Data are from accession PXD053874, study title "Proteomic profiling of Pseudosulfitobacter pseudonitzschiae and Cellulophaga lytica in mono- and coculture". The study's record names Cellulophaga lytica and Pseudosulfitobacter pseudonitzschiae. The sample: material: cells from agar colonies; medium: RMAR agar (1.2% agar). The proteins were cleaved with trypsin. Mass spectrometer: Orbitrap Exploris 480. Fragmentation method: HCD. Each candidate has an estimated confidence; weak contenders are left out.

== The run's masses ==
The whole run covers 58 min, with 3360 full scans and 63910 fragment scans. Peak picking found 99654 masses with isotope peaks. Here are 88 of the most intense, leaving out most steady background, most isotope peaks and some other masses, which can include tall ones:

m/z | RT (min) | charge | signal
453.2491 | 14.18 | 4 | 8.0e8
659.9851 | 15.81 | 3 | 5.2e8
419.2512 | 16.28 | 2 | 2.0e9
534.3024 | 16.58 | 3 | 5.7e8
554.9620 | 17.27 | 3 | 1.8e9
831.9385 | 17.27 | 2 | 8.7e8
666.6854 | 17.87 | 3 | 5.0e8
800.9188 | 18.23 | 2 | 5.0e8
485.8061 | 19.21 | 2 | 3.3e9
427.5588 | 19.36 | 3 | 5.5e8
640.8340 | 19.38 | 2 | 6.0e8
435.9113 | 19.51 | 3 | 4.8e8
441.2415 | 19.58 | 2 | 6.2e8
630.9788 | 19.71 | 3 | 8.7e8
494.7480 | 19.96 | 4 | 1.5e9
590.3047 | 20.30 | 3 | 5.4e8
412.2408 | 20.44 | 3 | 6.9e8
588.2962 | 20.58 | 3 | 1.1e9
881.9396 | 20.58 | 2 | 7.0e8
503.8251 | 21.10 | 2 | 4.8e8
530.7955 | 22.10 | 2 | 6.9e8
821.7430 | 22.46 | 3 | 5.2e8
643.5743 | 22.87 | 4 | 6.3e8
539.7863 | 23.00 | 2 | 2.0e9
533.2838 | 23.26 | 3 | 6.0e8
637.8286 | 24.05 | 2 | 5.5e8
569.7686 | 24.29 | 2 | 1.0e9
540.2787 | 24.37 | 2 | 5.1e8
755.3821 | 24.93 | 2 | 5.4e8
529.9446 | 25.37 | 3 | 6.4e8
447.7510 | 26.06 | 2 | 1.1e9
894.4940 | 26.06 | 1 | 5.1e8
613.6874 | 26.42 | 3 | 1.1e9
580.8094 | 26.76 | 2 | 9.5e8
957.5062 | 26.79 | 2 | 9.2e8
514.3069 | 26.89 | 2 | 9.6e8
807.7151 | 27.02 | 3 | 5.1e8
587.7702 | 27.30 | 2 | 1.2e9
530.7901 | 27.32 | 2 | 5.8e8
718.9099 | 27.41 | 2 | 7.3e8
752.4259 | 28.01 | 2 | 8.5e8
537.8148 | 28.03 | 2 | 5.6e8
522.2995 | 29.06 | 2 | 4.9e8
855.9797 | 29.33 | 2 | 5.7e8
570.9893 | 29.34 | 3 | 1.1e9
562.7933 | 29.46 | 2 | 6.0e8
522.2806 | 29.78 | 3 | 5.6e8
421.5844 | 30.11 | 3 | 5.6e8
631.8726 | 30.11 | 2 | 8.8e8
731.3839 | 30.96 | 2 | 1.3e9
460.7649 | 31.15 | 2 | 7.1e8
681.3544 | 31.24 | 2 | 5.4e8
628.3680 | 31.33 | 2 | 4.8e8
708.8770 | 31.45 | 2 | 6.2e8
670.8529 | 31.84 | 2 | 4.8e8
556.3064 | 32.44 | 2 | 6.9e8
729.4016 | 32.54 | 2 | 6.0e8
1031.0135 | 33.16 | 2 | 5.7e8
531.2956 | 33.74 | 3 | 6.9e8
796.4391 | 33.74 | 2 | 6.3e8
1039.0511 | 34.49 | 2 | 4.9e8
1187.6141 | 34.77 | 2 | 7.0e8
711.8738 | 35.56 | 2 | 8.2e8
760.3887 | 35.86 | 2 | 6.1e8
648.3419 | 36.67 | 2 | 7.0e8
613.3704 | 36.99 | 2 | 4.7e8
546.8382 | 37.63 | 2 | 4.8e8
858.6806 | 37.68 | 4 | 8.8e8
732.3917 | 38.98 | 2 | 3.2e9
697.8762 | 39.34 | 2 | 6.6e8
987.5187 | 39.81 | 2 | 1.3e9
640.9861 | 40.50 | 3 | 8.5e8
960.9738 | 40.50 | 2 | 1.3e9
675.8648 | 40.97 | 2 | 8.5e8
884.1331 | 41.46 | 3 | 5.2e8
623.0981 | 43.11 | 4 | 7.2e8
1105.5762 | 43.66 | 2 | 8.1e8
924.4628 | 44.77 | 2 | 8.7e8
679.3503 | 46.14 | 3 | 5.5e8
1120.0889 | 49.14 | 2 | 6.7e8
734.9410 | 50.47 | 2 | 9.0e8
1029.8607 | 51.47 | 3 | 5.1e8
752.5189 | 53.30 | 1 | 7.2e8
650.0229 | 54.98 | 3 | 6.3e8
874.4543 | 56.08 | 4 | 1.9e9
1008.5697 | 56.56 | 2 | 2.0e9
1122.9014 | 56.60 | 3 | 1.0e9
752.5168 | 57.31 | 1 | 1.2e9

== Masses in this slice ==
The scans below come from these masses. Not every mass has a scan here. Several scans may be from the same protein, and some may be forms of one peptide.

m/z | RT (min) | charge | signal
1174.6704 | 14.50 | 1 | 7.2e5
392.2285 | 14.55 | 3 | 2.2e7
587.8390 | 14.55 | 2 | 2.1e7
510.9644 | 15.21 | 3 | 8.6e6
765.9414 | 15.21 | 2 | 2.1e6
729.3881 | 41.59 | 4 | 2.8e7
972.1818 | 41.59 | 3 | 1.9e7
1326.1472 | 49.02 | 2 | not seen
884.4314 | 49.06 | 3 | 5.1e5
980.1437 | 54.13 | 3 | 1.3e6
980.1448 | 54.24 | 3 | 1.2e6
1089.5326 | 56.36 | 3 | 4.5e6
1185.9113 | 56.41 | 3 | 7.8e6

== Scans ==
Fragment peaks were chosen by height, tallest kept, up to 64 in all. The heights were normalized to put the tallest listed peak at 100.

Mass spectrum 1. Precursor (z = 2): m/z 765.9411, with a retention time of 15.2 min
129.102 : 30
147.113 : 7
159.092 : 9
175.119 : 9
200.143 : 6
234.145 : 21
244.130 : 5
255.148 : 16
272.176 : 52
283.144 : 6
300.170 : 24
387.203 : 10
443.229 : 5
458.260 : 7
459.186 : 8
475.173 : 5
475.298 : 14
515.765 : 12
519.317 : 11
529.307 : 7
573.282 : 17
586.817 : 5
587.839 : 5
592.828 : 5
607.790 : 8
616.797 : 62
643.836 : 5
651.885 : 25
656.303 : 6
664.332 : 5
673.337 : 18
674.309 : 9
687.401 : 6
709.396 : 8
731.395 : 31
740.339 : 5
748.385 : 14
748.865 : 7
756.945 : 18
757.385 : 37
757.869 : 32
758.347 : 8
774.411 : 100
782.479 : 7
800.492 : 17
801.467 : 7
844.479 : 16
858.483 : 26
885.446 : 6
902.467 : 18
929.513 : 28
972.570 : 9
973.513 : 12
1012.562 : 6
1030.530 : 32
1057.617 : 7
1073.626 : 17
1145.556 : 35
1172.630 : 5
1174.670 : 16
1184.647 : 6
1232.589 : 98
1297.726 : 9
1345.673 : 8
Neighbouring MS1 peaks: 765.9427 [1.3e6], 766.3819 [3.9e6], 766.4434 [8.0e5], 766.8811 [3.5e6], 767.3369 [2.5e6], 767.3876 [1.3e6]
What each peak is:
- y1 +K, 147.113
- y2 +S, 234.145
- y5 +ATI, 519.317
- y7 +PD, 731.395
- y8 +L, 844.479
- y9 +K, 972.570
- y10 +T, 1073.626
- y11 +T, 1174.670
- y11(2+), 587.839
- y12(2+) +K, 651.885
- y13(2+) +D, 709.396
- b4, 458.260
- b6 +TK, 687.401
- b7 +L, 800.492
- b9 +PD, 1012.562
- b11 +AT, 1184.647
- b11(2+), 592.828
- b12 +I, 1297.726
- y1-H2O, 129.102
- b7-H2O, 782.479
- parent-H2O(2+), 756.945
Best candidate: LDKTTKLPDATISK (very high, 99%)
Source protein: Thioredoxin family protein (Celly_0898, F0RDI2)

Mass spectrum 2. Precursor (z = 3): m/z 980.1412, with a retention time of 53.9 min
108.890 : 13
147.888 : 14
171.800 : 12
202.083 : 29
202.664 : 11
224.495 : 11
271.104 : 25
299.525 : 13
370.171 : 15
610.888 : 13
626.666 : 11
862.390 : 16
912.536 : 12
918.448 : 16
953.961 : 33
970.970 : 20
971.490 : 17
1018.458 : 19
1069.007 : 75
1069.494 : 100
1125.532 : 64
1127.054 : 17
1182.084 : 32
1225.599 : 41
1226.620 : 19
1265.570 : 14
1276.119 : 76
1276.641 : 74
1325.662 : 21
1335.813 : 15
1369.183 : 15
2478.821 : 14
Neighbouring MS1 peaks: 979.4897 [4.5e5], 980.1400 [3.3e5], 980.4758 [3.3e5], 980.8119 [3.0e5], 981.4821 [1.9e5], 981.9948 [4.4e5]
What each peak is:
- y15(2+), 918.448
- y16(2+) +A, 953.961
- y17(2+) +E, 1018.458
- y18(2+) +T, 1069.007
- y19(2+) +I, 1125.532
- y20(2+) +L, 1182.084
- y21(2+) +S, 1225.599
- y22(2+) +T, 1276.119
- y23(2+) +V, 1325.662
- y24(2+) +S, 1369.183
- b2 +NS, 202.083
- b3-H2O, 271.104
- b4-H2O, 370.171
Best candidate: NSSVTSLITEAISTASTYTEYREQMR (high, 90%)
Source protein: Thioredoxin family protein (Celly_0898, F0RDI2)

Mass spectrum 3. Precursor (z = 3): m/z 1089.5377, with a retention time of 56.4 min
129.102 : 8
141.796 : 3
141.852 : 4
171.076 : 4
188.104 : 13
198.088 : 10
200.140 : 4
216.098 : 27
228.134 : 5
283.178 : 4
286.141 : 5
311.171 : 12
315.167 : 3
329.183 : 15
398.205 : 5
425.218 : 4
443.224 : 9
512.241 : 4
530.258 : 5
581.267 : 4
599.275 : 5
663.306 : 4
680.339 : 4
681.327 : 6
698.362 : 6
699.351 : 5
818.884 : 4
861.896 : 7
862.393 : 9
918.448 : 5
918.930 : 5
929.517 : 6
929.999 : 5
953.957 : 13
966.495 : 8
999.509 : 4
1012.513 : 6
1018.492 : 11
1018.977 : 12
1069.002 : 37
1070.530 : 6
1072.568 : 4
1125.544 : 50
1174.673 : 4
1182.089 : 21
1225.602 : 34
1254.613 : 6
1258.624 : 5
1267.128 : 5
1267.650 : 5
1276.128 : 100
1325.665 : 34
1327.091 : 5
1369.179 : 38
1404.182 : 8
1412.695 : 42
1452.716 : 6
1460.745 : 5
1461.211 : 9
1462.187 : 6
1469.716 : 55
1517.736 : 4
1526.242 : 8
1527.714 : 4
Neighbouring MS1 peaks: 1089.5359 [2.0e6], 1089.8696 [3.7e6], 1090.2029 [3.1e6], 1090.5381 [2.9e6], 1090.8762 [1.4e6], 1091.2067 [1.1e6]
Against scan 2, the neutral mass is about 328.19 Da heavier. The peaks in common include scan 2's y16(2+), y18(2+), y19(2+), y20(2+), y21(2+), y22(2+), y23(2+) and y24(2+).
What each peak is:
- y14(2+), 861.896
- y16(2+) +AI, 953.957
- y18(2+) +TE, 1069.002
- y19(2+) +I, 1125.544
- y20(2+) +L, 1182.089
- y21(2+) +S, 1225.602
- y22(2+) +T, 1276.128
- y23(2+) +V, 1325.665
- y24(2+) +S, 1369.179
- y25(2+) +S, 1412.695
- y26(2+) +N, 1469.716
- b2 +NT, 216.098
- b3 +L, 329.183
- b4 +N, 443.224
- b5 +S, 530.258
- y22-H2O(2+), 1267.128
- y25-NH3(2+), 1404.182
- y26-NH3(2+), 1461.211
- y27-NH3(2+), 1517.736
- b2-H2O, 198.088
- b3-H2O, 311.171
- b4-H2O, 425.218
- b6-H2O, 599.275
- b10-H2O, 999.509
- a2, 188.104
- int. LN-CO, 200.140
- int. LN, 228.134
- int. LNS, 315.167
- y14(2+) isotope, 862.393
Best candidate: NTLNSSVTSLITEAISTASTYTEYREQMR (very high, 99%)
Source protein: Thioredoxin family protein (Celly_0898, F0RDI2)

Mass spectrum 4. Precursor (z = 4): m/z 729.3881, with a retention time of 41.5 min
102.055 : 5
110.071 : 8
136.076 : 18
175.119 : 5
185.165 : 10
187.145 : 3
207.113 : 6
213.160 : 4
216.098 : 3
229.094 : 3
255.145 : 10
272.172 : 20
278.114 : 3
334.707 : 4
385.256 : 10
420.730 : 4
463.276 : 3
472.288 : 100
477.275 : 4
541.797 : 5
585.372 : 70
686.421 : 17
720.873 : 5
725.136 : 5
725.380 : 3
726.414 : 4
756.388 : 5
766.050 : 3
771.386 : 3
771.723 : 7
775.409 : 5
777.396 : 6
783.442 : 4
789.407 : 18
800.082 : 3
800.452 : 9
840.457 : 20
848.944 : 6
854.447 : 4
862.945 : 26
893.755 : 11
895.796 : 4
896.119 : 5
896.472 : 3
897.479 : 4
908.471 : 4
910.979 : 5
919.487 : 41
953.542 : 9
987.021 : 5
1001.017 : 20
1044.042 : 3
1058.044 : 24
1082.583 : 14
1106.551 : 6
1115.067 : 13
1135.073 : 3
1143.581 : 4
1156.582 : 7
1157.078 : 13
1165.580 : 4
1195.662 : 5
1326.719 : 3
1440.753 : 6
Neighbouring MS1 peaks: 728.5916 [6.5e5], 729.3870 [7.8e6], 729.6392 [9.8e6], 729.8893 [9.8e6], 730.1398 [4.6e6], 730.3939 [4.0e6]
What each peak is:
- y1 +R, 175.119
- y2 +P, 272.172
- y3 +I, 385.256
- y4 +S, 472.288
- y5 +L, 585.372
- y6 +T, 686.421
- b2 +VI, 213.160
- b6, 726.414
- b7 +N, 840.457
- b7(2+), 420.730
- b8 +L, 953.542
- b8(2+), 477.275
- b9 +E, 1082.583
- b9(2+), 541.797
- b10 +L, 1195.662
- b11 +M, 1326.719
- b12 +N, 1440.753
- b12(2+), 720.873
- b13(2+) +H, 789.407
- b14(2+) +F, 862.945
- b15(2+) +L, 919.487
- b16(2+) +Y, 1001.017
- b17(2+) +N, 1058.044
- b18(2+) +N, 1115.067
- b19(2+) +T, 1165.580
- b19(3+), 777.396
- y2-NH3, 255.145
- y6-H2O(2+), 334.707
- y7-NH3, 783.442
- y8-NH3, 897.479
- y15-NH3(2+), 908.471
- b15-NH3(2+), 910.979
- b18-NH3(2+), 1106.551
- b19-H2O(2+), 1156.582
- b19-NH3(2+), 1157.078
- a2, 185.165
- parent-NH3(4+), 725.136
- int. NT, 216.098
- int. NN, 229.094
- int. YN, 278.114
- Imm-E, 102.055
- Imm-H, 110.071
- Imm-Y, 136.076
Best candidate: VILRDENLELMNHFLYNNTLSIPR (very high, 99%)
Source protein: Thioredoxin family protein (Celly_0898, F0RDI2)

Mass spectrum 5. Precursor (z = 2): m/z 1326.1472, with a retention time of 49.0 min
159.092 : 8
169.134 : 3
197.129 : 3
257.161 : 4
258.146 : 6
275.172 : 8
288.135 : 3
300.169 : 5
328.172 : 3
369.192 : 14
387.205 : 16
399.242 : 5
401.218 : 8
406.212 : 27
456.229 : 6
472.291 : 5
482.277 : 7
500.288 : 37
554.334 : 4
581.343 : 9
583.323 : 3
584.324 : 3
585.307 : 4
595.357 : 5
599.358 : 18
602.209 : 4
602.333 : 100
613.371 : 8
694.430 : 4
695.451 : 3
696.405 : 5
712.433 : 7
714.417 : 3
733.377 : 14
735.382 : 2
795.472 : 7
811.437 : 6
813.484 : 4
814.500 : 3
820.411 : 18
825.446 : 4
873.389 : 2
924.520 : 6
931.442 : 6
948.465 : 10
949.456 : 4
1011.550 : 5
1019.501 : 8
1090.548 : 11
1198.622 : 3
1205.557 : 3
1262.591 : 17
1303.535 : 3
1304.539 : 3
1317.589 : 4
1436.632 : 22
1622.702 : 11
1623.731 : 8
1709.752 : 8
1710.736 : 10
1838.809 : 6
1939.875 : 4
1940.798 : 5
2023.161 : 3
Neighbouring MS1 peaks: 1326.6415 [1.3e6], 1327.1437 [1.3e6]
What each peak is:
- y2 +QK, 275.172
- y3 +M, 406.212
- y5 +PV, 602.333
- y6 +M, 733.377
- y7 +S, 820.411
- y8 +Q, 948.465
- y9 +A, 1019.501
- y10 +A, 1090.548
- y11 +D, 1205.557
- y12 +G, 1262.591
- y13 +C[+71.0371], 1436.632
- y14 +W, 1622.702
- y15 +S, 1709.752
- y16 +E, 1838.809
- b3 +VTW, 387.205
- b4 +L, 500.288
- b5 +V, 599.358
- b6 +L, 712.433
- b7 +T, 813.484
- y2-H2O, 257.161
- y2-NH3, 258.146
- y5-NH3, 585.307
- y8-NH3, 931.442
- b3-H2O, 369.192
- b4-H2O, 482.277
- b5-H2O, 581.343
- b6-H2O, 694.430
- b7-H2O, 795.472
- b8-H2O, 924.520
- b9-H2O, 1011.550
- a4, 472.291
- int. PV-CO, 169.134
- int. PV, 197.129
- int. TW, 288.135
- int. WL, 300.169
- int. MPV, 328.172
- int. WLV, 399.242
- int. TWL, 401.218
- int. PVMQ, 456.229
- Imm-W, 159.092
Best candidate: VTWLVLTESWC[+71.0371]GDAAQSMPVMQK (high, 90%)
Source protein: Thioredoxin family protein (Celly_0898, F0RDI2)

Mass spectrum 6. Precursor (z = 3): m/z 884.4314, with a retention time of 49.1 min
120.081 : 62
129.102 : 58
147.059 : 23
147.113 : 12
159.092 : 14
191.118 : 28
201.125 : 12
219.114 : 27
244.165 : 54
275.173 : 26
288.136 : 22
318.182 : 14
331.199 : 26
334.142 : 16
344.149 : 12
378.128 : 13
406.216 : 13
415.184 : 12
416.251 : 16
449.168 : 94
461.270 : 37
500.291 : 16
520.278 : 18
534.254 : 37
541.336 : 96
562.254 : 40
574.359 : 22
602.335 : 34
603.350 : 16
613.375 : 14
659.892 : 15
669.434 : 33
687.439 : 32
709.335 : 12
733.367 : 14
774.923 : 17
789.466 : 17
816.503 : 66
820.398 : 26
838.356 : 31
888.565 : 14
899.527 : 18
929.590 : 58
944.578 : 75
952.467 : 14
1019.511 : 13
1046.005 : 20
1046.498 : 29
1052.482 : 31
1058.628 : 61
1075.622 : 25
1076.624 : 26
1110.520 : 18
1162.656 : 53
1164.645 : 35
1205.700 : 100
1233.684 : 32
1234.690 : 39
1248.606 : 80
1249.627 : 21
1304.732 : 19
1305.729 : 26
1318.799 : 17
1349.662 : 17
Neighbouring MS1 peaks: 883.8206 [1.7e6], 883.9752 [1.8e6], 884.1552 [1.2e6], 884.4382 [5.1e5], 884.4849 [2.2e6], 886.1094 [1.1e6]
Same neutral mass as scan 5, in a different charge state and at about the same time. Shared peaks include that scan's b4, y2, y3, y5, y6, y7 and y9.
What each peak is:
- y1 +K, 147.113
- y2 +Q, 275.173
- y3 +M, 406.216
- y5 +PV, 602.335
- y6 +M, 733.367
- y7 +S, 820.398
- y9 +AQ, 1019.511
- b2 +VT, 201.125
- b4 +WL, 500.291
- y1-H2O, 129.102
- Imm-W, 159.092
Best candidate: VTWLVLTESWC[+71.0371]GDAAQSMPVMQK (high, 90%)
Source protein: Thioredoxin family protein (Celly_0898, F0RDI2)
Likely also present: AFDDIFEIFKPISPK, 2+, precursor 883.98. Ions: b2 219.114, y2 244.165, y3 331.199, b3 334.142, b4 449.168, y5 541.336, b5 562.254, y6 669.434, y7 816.503, y8 929.590, y9 1058.628, y10 1205.700

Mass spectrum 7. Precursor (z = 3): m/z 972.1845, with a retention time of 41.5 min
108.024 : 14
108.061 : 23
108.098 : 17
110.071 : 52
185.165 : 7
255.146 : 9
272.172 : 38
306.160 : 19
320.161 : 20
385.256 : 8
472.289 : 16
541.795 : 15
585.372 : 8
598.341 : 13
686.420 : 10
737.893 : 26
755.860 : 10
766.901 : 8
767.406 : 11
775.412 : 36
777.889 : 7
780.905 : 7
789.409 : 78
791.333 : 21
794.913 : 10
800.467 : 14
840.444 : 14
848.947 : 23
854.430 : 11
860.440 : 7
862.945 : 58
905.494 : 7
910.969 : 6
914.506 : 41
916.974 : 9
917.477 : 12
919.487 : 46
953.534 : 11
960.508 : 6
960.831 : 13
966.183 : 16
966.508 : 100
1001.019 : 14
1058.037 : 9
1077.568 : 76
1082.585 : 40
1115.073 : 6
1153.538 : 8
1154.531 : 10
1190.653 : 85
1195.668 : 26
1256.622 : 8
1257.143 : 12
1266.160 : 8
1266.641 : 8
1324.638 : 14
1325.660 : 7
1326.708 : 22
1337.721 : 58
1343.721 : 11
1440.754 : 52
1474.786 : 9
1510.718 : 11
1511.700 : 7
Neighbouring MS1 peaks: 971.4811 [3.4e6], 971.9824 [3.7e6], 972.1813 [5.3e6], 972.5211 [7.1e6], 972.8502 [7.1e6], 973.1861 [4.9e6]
The same neutral mass as scan 4, in a different charge state and at about the same time. The peaks in common include that scan's b15(2+), b16(2+), b17(2+), y2, y3, y4, y5 and y6.
What each peak is:
- y2 +PR, 272.172
- y3 +I, 385.256
- y4 +S, 472.289
- y5 +L, 585.372
- y6 +T, 686.420
- y7 +N, 800.467
- y8 +N, 914.506
- y9 +Y, 1077.568
- y10 +L, 1190.653
- y11 +F, 1337.721
- y12 +H, 1474.786
- y12(2+), 737.893
- y13(2+) +N, 794.913
- y14(2+) +M, 860.440
- y15(2+) +L, 916.974
- b8, 953.534
- b9 +E, 1082.585
- b9(2+), 541.795
- b10 +L, 1195.668
- b10(2+), 598.341
- b11 +M, 1326.708
- b12 +N, 1440.754
- b13(2+) +H, 789.409
- b14(2+) +F, 862.945
- b15(2+) +L, 919.487
- b16(2+) +Y, 1001.019
- b17(2+) +N, 1058.037
- y2-NH3, 255.146
- b14-NH3(2+), 854.430
- b15-NH3(2+), 910.969
- a2, 185.165
- parent-H2O(3+), 966.183
- parent-NH3(3+), 966.508
- Imm-H, 110.071
- y15(2+) isotope, 917.477
Best candidate: VILRDENLELMNHFLYNNTLSIPR (very high, 99%)
Source protein: Thioredoxin family protein (Celly_0898, F0RDI2)

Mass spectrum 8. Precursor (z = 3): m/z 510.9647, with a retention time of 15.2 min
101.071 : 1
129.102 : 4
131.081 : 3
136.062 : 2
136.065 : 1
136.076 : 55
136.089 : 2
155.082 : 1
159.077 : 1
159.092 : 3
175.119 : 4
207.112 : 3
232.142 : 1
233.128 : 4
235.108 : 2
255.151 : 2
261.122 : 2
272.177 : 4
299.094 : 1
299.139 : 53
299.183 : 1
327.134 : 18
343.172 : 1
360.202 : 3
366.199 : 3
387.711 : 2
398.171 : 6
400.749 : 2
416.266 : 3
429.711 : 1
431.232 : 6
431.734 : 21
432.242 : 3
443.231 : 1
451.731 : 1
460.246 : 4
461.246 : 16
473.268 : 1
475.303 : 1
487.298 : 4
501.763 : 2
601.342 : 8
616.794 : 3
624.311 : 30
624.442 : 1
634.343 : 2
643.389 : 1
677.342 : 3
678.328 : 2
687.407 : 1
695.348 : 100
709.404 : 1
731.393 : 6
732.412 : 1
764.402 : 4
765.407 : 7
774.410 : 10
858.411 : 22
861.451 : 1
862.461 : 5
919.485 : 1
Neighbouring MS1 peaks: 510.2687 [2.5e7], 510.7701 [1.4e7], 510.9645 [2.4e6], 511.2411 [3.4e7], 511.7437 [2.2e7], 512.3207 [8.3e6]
Same neutral mass as scan 1, in a different charge state and at about the same time. Recurring here: that scan's b6, y7 and y13(2+).
What each peak is:
- y6, 634.343
- y7 +P, 731.393
- y7(2+), 366.199
- y13(2+), 709.404
- y13(3+), 473.268
- b6, 687.407
- b7(2+) +L, 400.749
- y1-H2O, 129.102
Best candidate: LDKTTKLPDATISK (high, 90%)
Source protein: Thioredoxin family protein (Celly_0898, F0RDI2)
Likely also present: YYAYTQGR, 2+, precursor 511.24. Ions: y1 175.119, y2 232.142, b2 327.134, y3 360.202, b3 398.171, y4 461.246, y5 624.311, y6 695.348, y7 858.411

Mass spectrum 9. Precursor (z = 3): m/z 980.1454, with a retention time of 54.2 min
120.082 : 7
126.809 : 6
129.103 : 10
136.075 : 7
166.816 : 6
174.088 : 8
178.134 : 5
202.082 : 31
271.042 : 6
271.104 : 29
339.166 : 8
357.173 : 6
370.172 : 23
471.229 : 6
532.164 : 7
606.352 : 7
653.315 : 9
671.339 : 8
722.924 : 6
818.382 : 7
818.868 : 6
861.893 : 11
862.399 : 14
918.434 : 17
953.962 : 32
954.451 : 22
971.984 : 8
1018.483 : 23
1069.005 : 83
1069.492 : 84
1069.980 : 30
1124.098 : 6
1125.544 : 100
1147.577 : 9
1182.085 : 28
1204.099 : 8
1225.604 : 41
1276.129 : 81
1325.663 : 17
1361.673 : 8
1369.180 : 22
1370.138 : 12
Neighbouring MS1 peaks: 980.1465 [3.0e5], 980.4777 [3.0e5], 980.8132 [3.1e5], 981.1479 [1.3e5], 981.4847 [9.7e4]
The same precursor as scan 2 and at about the same time. The peaks in common include that scan's y16(2+), y18(2+), y19(2+), y20(2+), y21(2+), y22(2+), y23(2+) and y24(2+).
What each peak is:
- y13(2+), 818.382
- y14(2+) +S, 861.893
- y15(2+) +I, 918.434
- y16(2+) +A, 953.962
- y17(2+) +E, 1018.483
- y18(2+) +T, 1069.005
- y19(2+) +I, 1125.544
- y20(2+) +L, 1182.085
- y21(2+) +S, 1225.604
- y22(2+) +T, 1276.129
- y23(2+) +V, 1325.663
- y24(2+) +S, 1369.180
- b2 +NS, 202.082
- b3-H2O, 271.104
- b4-H2O, 370.172
- b5-H2O, 471.229
- b7-H2O, 671.339
- a2, 174.088
- Imm-Y, 136.075
- y14(2+) isotope, 862.399
Best candidate: NSSVTSLITEAISTASTYTEYREQMR (high, 90%)
Source protein: Thioredoxin family protein (Celly_0898, F0RDI2)

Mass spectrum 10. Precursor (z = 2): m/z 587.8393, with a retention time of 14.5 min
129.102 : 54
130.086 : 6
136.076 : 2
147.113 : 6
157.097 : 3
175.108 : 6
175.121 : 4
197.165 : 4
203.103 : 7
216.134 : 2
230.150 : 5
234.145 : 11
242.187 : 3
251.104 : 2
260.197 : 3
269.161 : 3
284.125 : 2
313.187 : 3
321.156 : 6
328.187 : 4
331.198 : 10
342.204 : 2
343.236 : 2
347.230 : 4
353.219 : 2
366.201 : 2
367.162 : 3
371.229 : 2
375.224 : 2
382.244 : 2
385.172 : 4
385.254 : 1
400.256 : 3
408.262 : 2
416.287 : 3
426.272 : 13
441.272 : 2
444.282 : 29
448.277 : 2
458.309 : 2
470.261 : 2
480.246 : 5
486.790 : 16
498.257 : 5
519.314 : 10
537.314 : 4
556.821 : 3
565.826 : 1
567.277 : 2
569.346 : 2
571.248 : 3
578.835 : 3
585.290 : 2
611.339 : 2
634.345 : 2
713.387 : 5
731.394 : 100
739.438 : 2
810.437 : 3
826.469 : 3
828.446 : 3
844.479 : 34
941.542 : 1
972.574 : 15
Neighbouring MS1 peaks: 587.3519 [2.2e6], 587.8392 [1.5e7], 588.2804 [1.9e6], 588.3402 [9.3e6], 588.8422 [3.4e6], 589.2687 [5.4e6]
Compared with scan 1, this peptide measures about 356.20 Da lighter. Recurring here: that scan's y1, y2, y5, y7, y8 and y9. Moved by the same mass: that scan's b6 to 331.198 (b3 here), b7 to 444.282 (b4 here), b11 to 828.446 (b8 here).
What each peak is:
- y1 +K, 147.113
- y2 +S, 234.145
- y3 +I, 347.230
- y4 +T, 448.277
- y5 +A, 519.314
- y6 +D, 634.345
- y7 +P, 731.394
- y7(2+), 366.201
- y8 +L, 844.479
- y9 +K, 972.574
- y9(2+), 486.790
- y10(2+) +T, 537.314
- b2 +TT, 203.103
- b3 +K, 331.198
- b4 +L, 444.282
- b8, 828.446
- y1-H2O, 129.102
- y1-NH3, 130.086
- y2-H2O, 216.134
- y7-H2O, 713.387
- y8-H2O, 826.469
- b3-H2O, 313.187
- b4-H2O, 426.272
- b8-H2O, 810.437
- a2, 175.108
- a4, 416.287
- parent-H2O(2+), 578.835
- int. TK, 230.150
- int. KL, 242.187
- int. PDA, 284.125
- int. TKL, 343.236
- int. PDAT, 385.172
- int. PDATI, 498.257
- int. PDATIS, 585.290
Best candidate: TTKLPDATISK (very high, 99%)
Source protein: Thioredoxin family protein (Celly_0898, F0RDI2)

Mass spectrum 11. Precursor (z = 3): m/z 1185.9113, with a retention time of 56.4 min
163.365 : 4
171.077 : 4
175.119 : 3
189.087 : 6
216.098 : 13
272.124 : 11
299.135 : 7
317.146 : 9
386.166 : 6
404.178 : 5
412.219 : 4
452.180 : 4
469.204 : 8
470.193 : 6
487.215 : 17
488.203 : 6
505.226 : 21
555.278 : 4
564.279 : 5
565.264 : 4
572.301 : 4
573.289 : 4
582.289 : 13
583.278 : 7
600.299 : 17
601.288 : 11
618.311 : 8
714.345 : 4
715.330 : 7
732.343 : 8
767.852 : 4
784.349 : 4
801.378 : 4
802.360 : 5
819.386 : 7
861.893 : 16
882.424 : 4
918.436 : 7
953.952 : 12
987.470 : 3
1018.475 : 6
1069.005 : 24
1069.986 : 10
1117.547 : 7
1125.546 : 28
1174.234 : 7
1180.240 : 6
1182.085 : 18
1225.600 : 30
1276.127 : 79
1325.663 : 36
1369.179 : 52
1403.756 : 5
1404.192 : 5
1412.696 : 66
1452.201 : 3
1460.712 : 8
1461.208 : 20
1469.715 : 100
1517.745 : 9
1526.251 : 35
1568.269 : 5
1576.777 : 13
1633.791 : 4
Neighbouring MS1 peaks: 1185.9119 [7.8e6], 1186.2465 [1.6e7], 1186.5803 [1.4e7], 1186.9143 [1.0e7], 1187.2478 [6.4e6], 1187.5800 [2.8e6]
Relative to scan 3, this peptide measures about 289.12 Da heavier. The peaks in common include scan 3's y19(2+), y20(2+), y21(2+), y22(2+), y23(2+), y24(2+), y25(2+) and y26(2+). Moved by the same mass: that scan's b2 to 505.226 (b5 here), b3 to 618.311 (b6 here), b5 to 819.386 (b8 here).
What each peak is:
- y1 +R, 175.119
- y6, 882.424
- y12(2+), 767.852
- y14(2+) +ST, 861.893
- y15(2+) +I, 918.436
- y16(2+) +A, 953.952
- y17(2+) +E, 1018.475
- y18(2+) +T, 1069.005
- y19(2+) +I, 1125.546
- y20(2+) +L, 1182.085
- y21(2+) +S, 1225.600
- y22(2+) +T, 1276.127
- y23(2+) +V, 1325.663
- y24(2+) +S, 1369.179
- y25(2+) +S, 1412.696
- y26(2+) +N, 1469.715
- y27(2+) +L, 1526.251
- y28(2+) +T, 1576.777
- y29(2+) +N, 1633.791
- b2 +ST, 189.087
- b4 +TN, 404.178
- b5 +T, 505.226
- b6 +L, 618.311
- b8 +NS, 819.386
- y26-H2O(2+), 1460.712
- y26-NH3(2+), 1461.208
- y27-NH3(2+), 1517.745
- y28-NH3(2+), 1568.269
- b2-H2O, 171.077
- b3-H2O, 272.124
- b4-H2O, 386.166
- b5-H2O, 487.215
- b5-NH3, 488.203
- b6-H2O, 600.299
- b6-NH3, 601.288
- b7-H2O, 714.345
- b7-NH3, 715.330
- b8-H2O, 801.378
- b8-NH3, 802.360
- b10-H2O, 987.470
- parent-NH3(3+), 1180.240
- int. TN, 216.098
- int. TTN-H2O, 299.135
- int. TTN, 317.146
Best candidate: STTNTLNSSVTSLITEAISTASTYTEYREQMR (very high, 99%)
Source protein: Thioredoxin family protein (Celly_0898, F0RDI2)

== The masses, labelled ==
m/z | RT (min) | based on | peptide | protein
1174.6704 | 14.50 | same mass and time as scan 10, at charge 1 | TTKLPDATISK | Thioredoxin family protein (F0RDI2)
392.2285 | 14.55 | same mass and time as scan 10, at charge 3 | TTKLPDATISK | Thioredoxin family protein (F0RDI2)
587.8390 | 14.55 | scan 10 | TTKLPDATISK | Thioredoxin family protein (F0RDI2)
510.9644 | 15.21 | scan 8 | LDKTTKLPDATISK | Thioredoxin family protein (F0RDI2)
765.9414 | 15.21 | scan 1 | LDKTTKLPDATISK | Thioredoxin family protein (F0RDI2)
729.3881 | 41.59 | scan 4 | VILRDENLELMNHFLYNNTLSIPR | Thioredoxin family protein (F0RDI2)
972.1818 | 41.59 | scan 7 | VILRDENLELMNHFLYNNTLSIPR | Thioredoxin family protein (F0RDI2)
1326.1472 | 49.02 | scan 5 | VTWLVLTESWC[+71.0371]GDAAQSMPVMQK | Thioredoxin family protein (F0RDI2)
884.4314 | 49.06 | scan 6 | VTWLVLTESWC[+71.0371]GDAAQSMPVMQK | Thioredoxin family protein (F0RDI2)
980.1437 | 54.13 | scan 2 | NSSVTSLITEAISTASTYTEYREQMR | Thioredoxin family protein (F0RDI2)
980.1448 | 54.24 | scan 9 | NSSVTSLITEAISTASTYTEYREQMR | Thioredoxin family protein (F0RDI2)
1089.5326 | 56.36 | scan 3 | NTLNSSVTSLITEAISTASTYTEYREQMR | Thioredoxin family protein (F0RDI2)
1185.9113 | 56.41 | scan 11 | STTNTLNSSVTSLITEAISTASTYTEYREQMR | Thioredoxin family protein (F0RDI2)

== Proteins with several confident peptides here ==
- Scans 1, 2, 3, 4, 5, 6, 7, 8, 9, 10 and 11: 7 peptides of Thioredoxin family protein (Celly_0898, F0RDI2). These scans cover residues 2-33, 64-77, 85-107 and 119-142 of its 209 residues.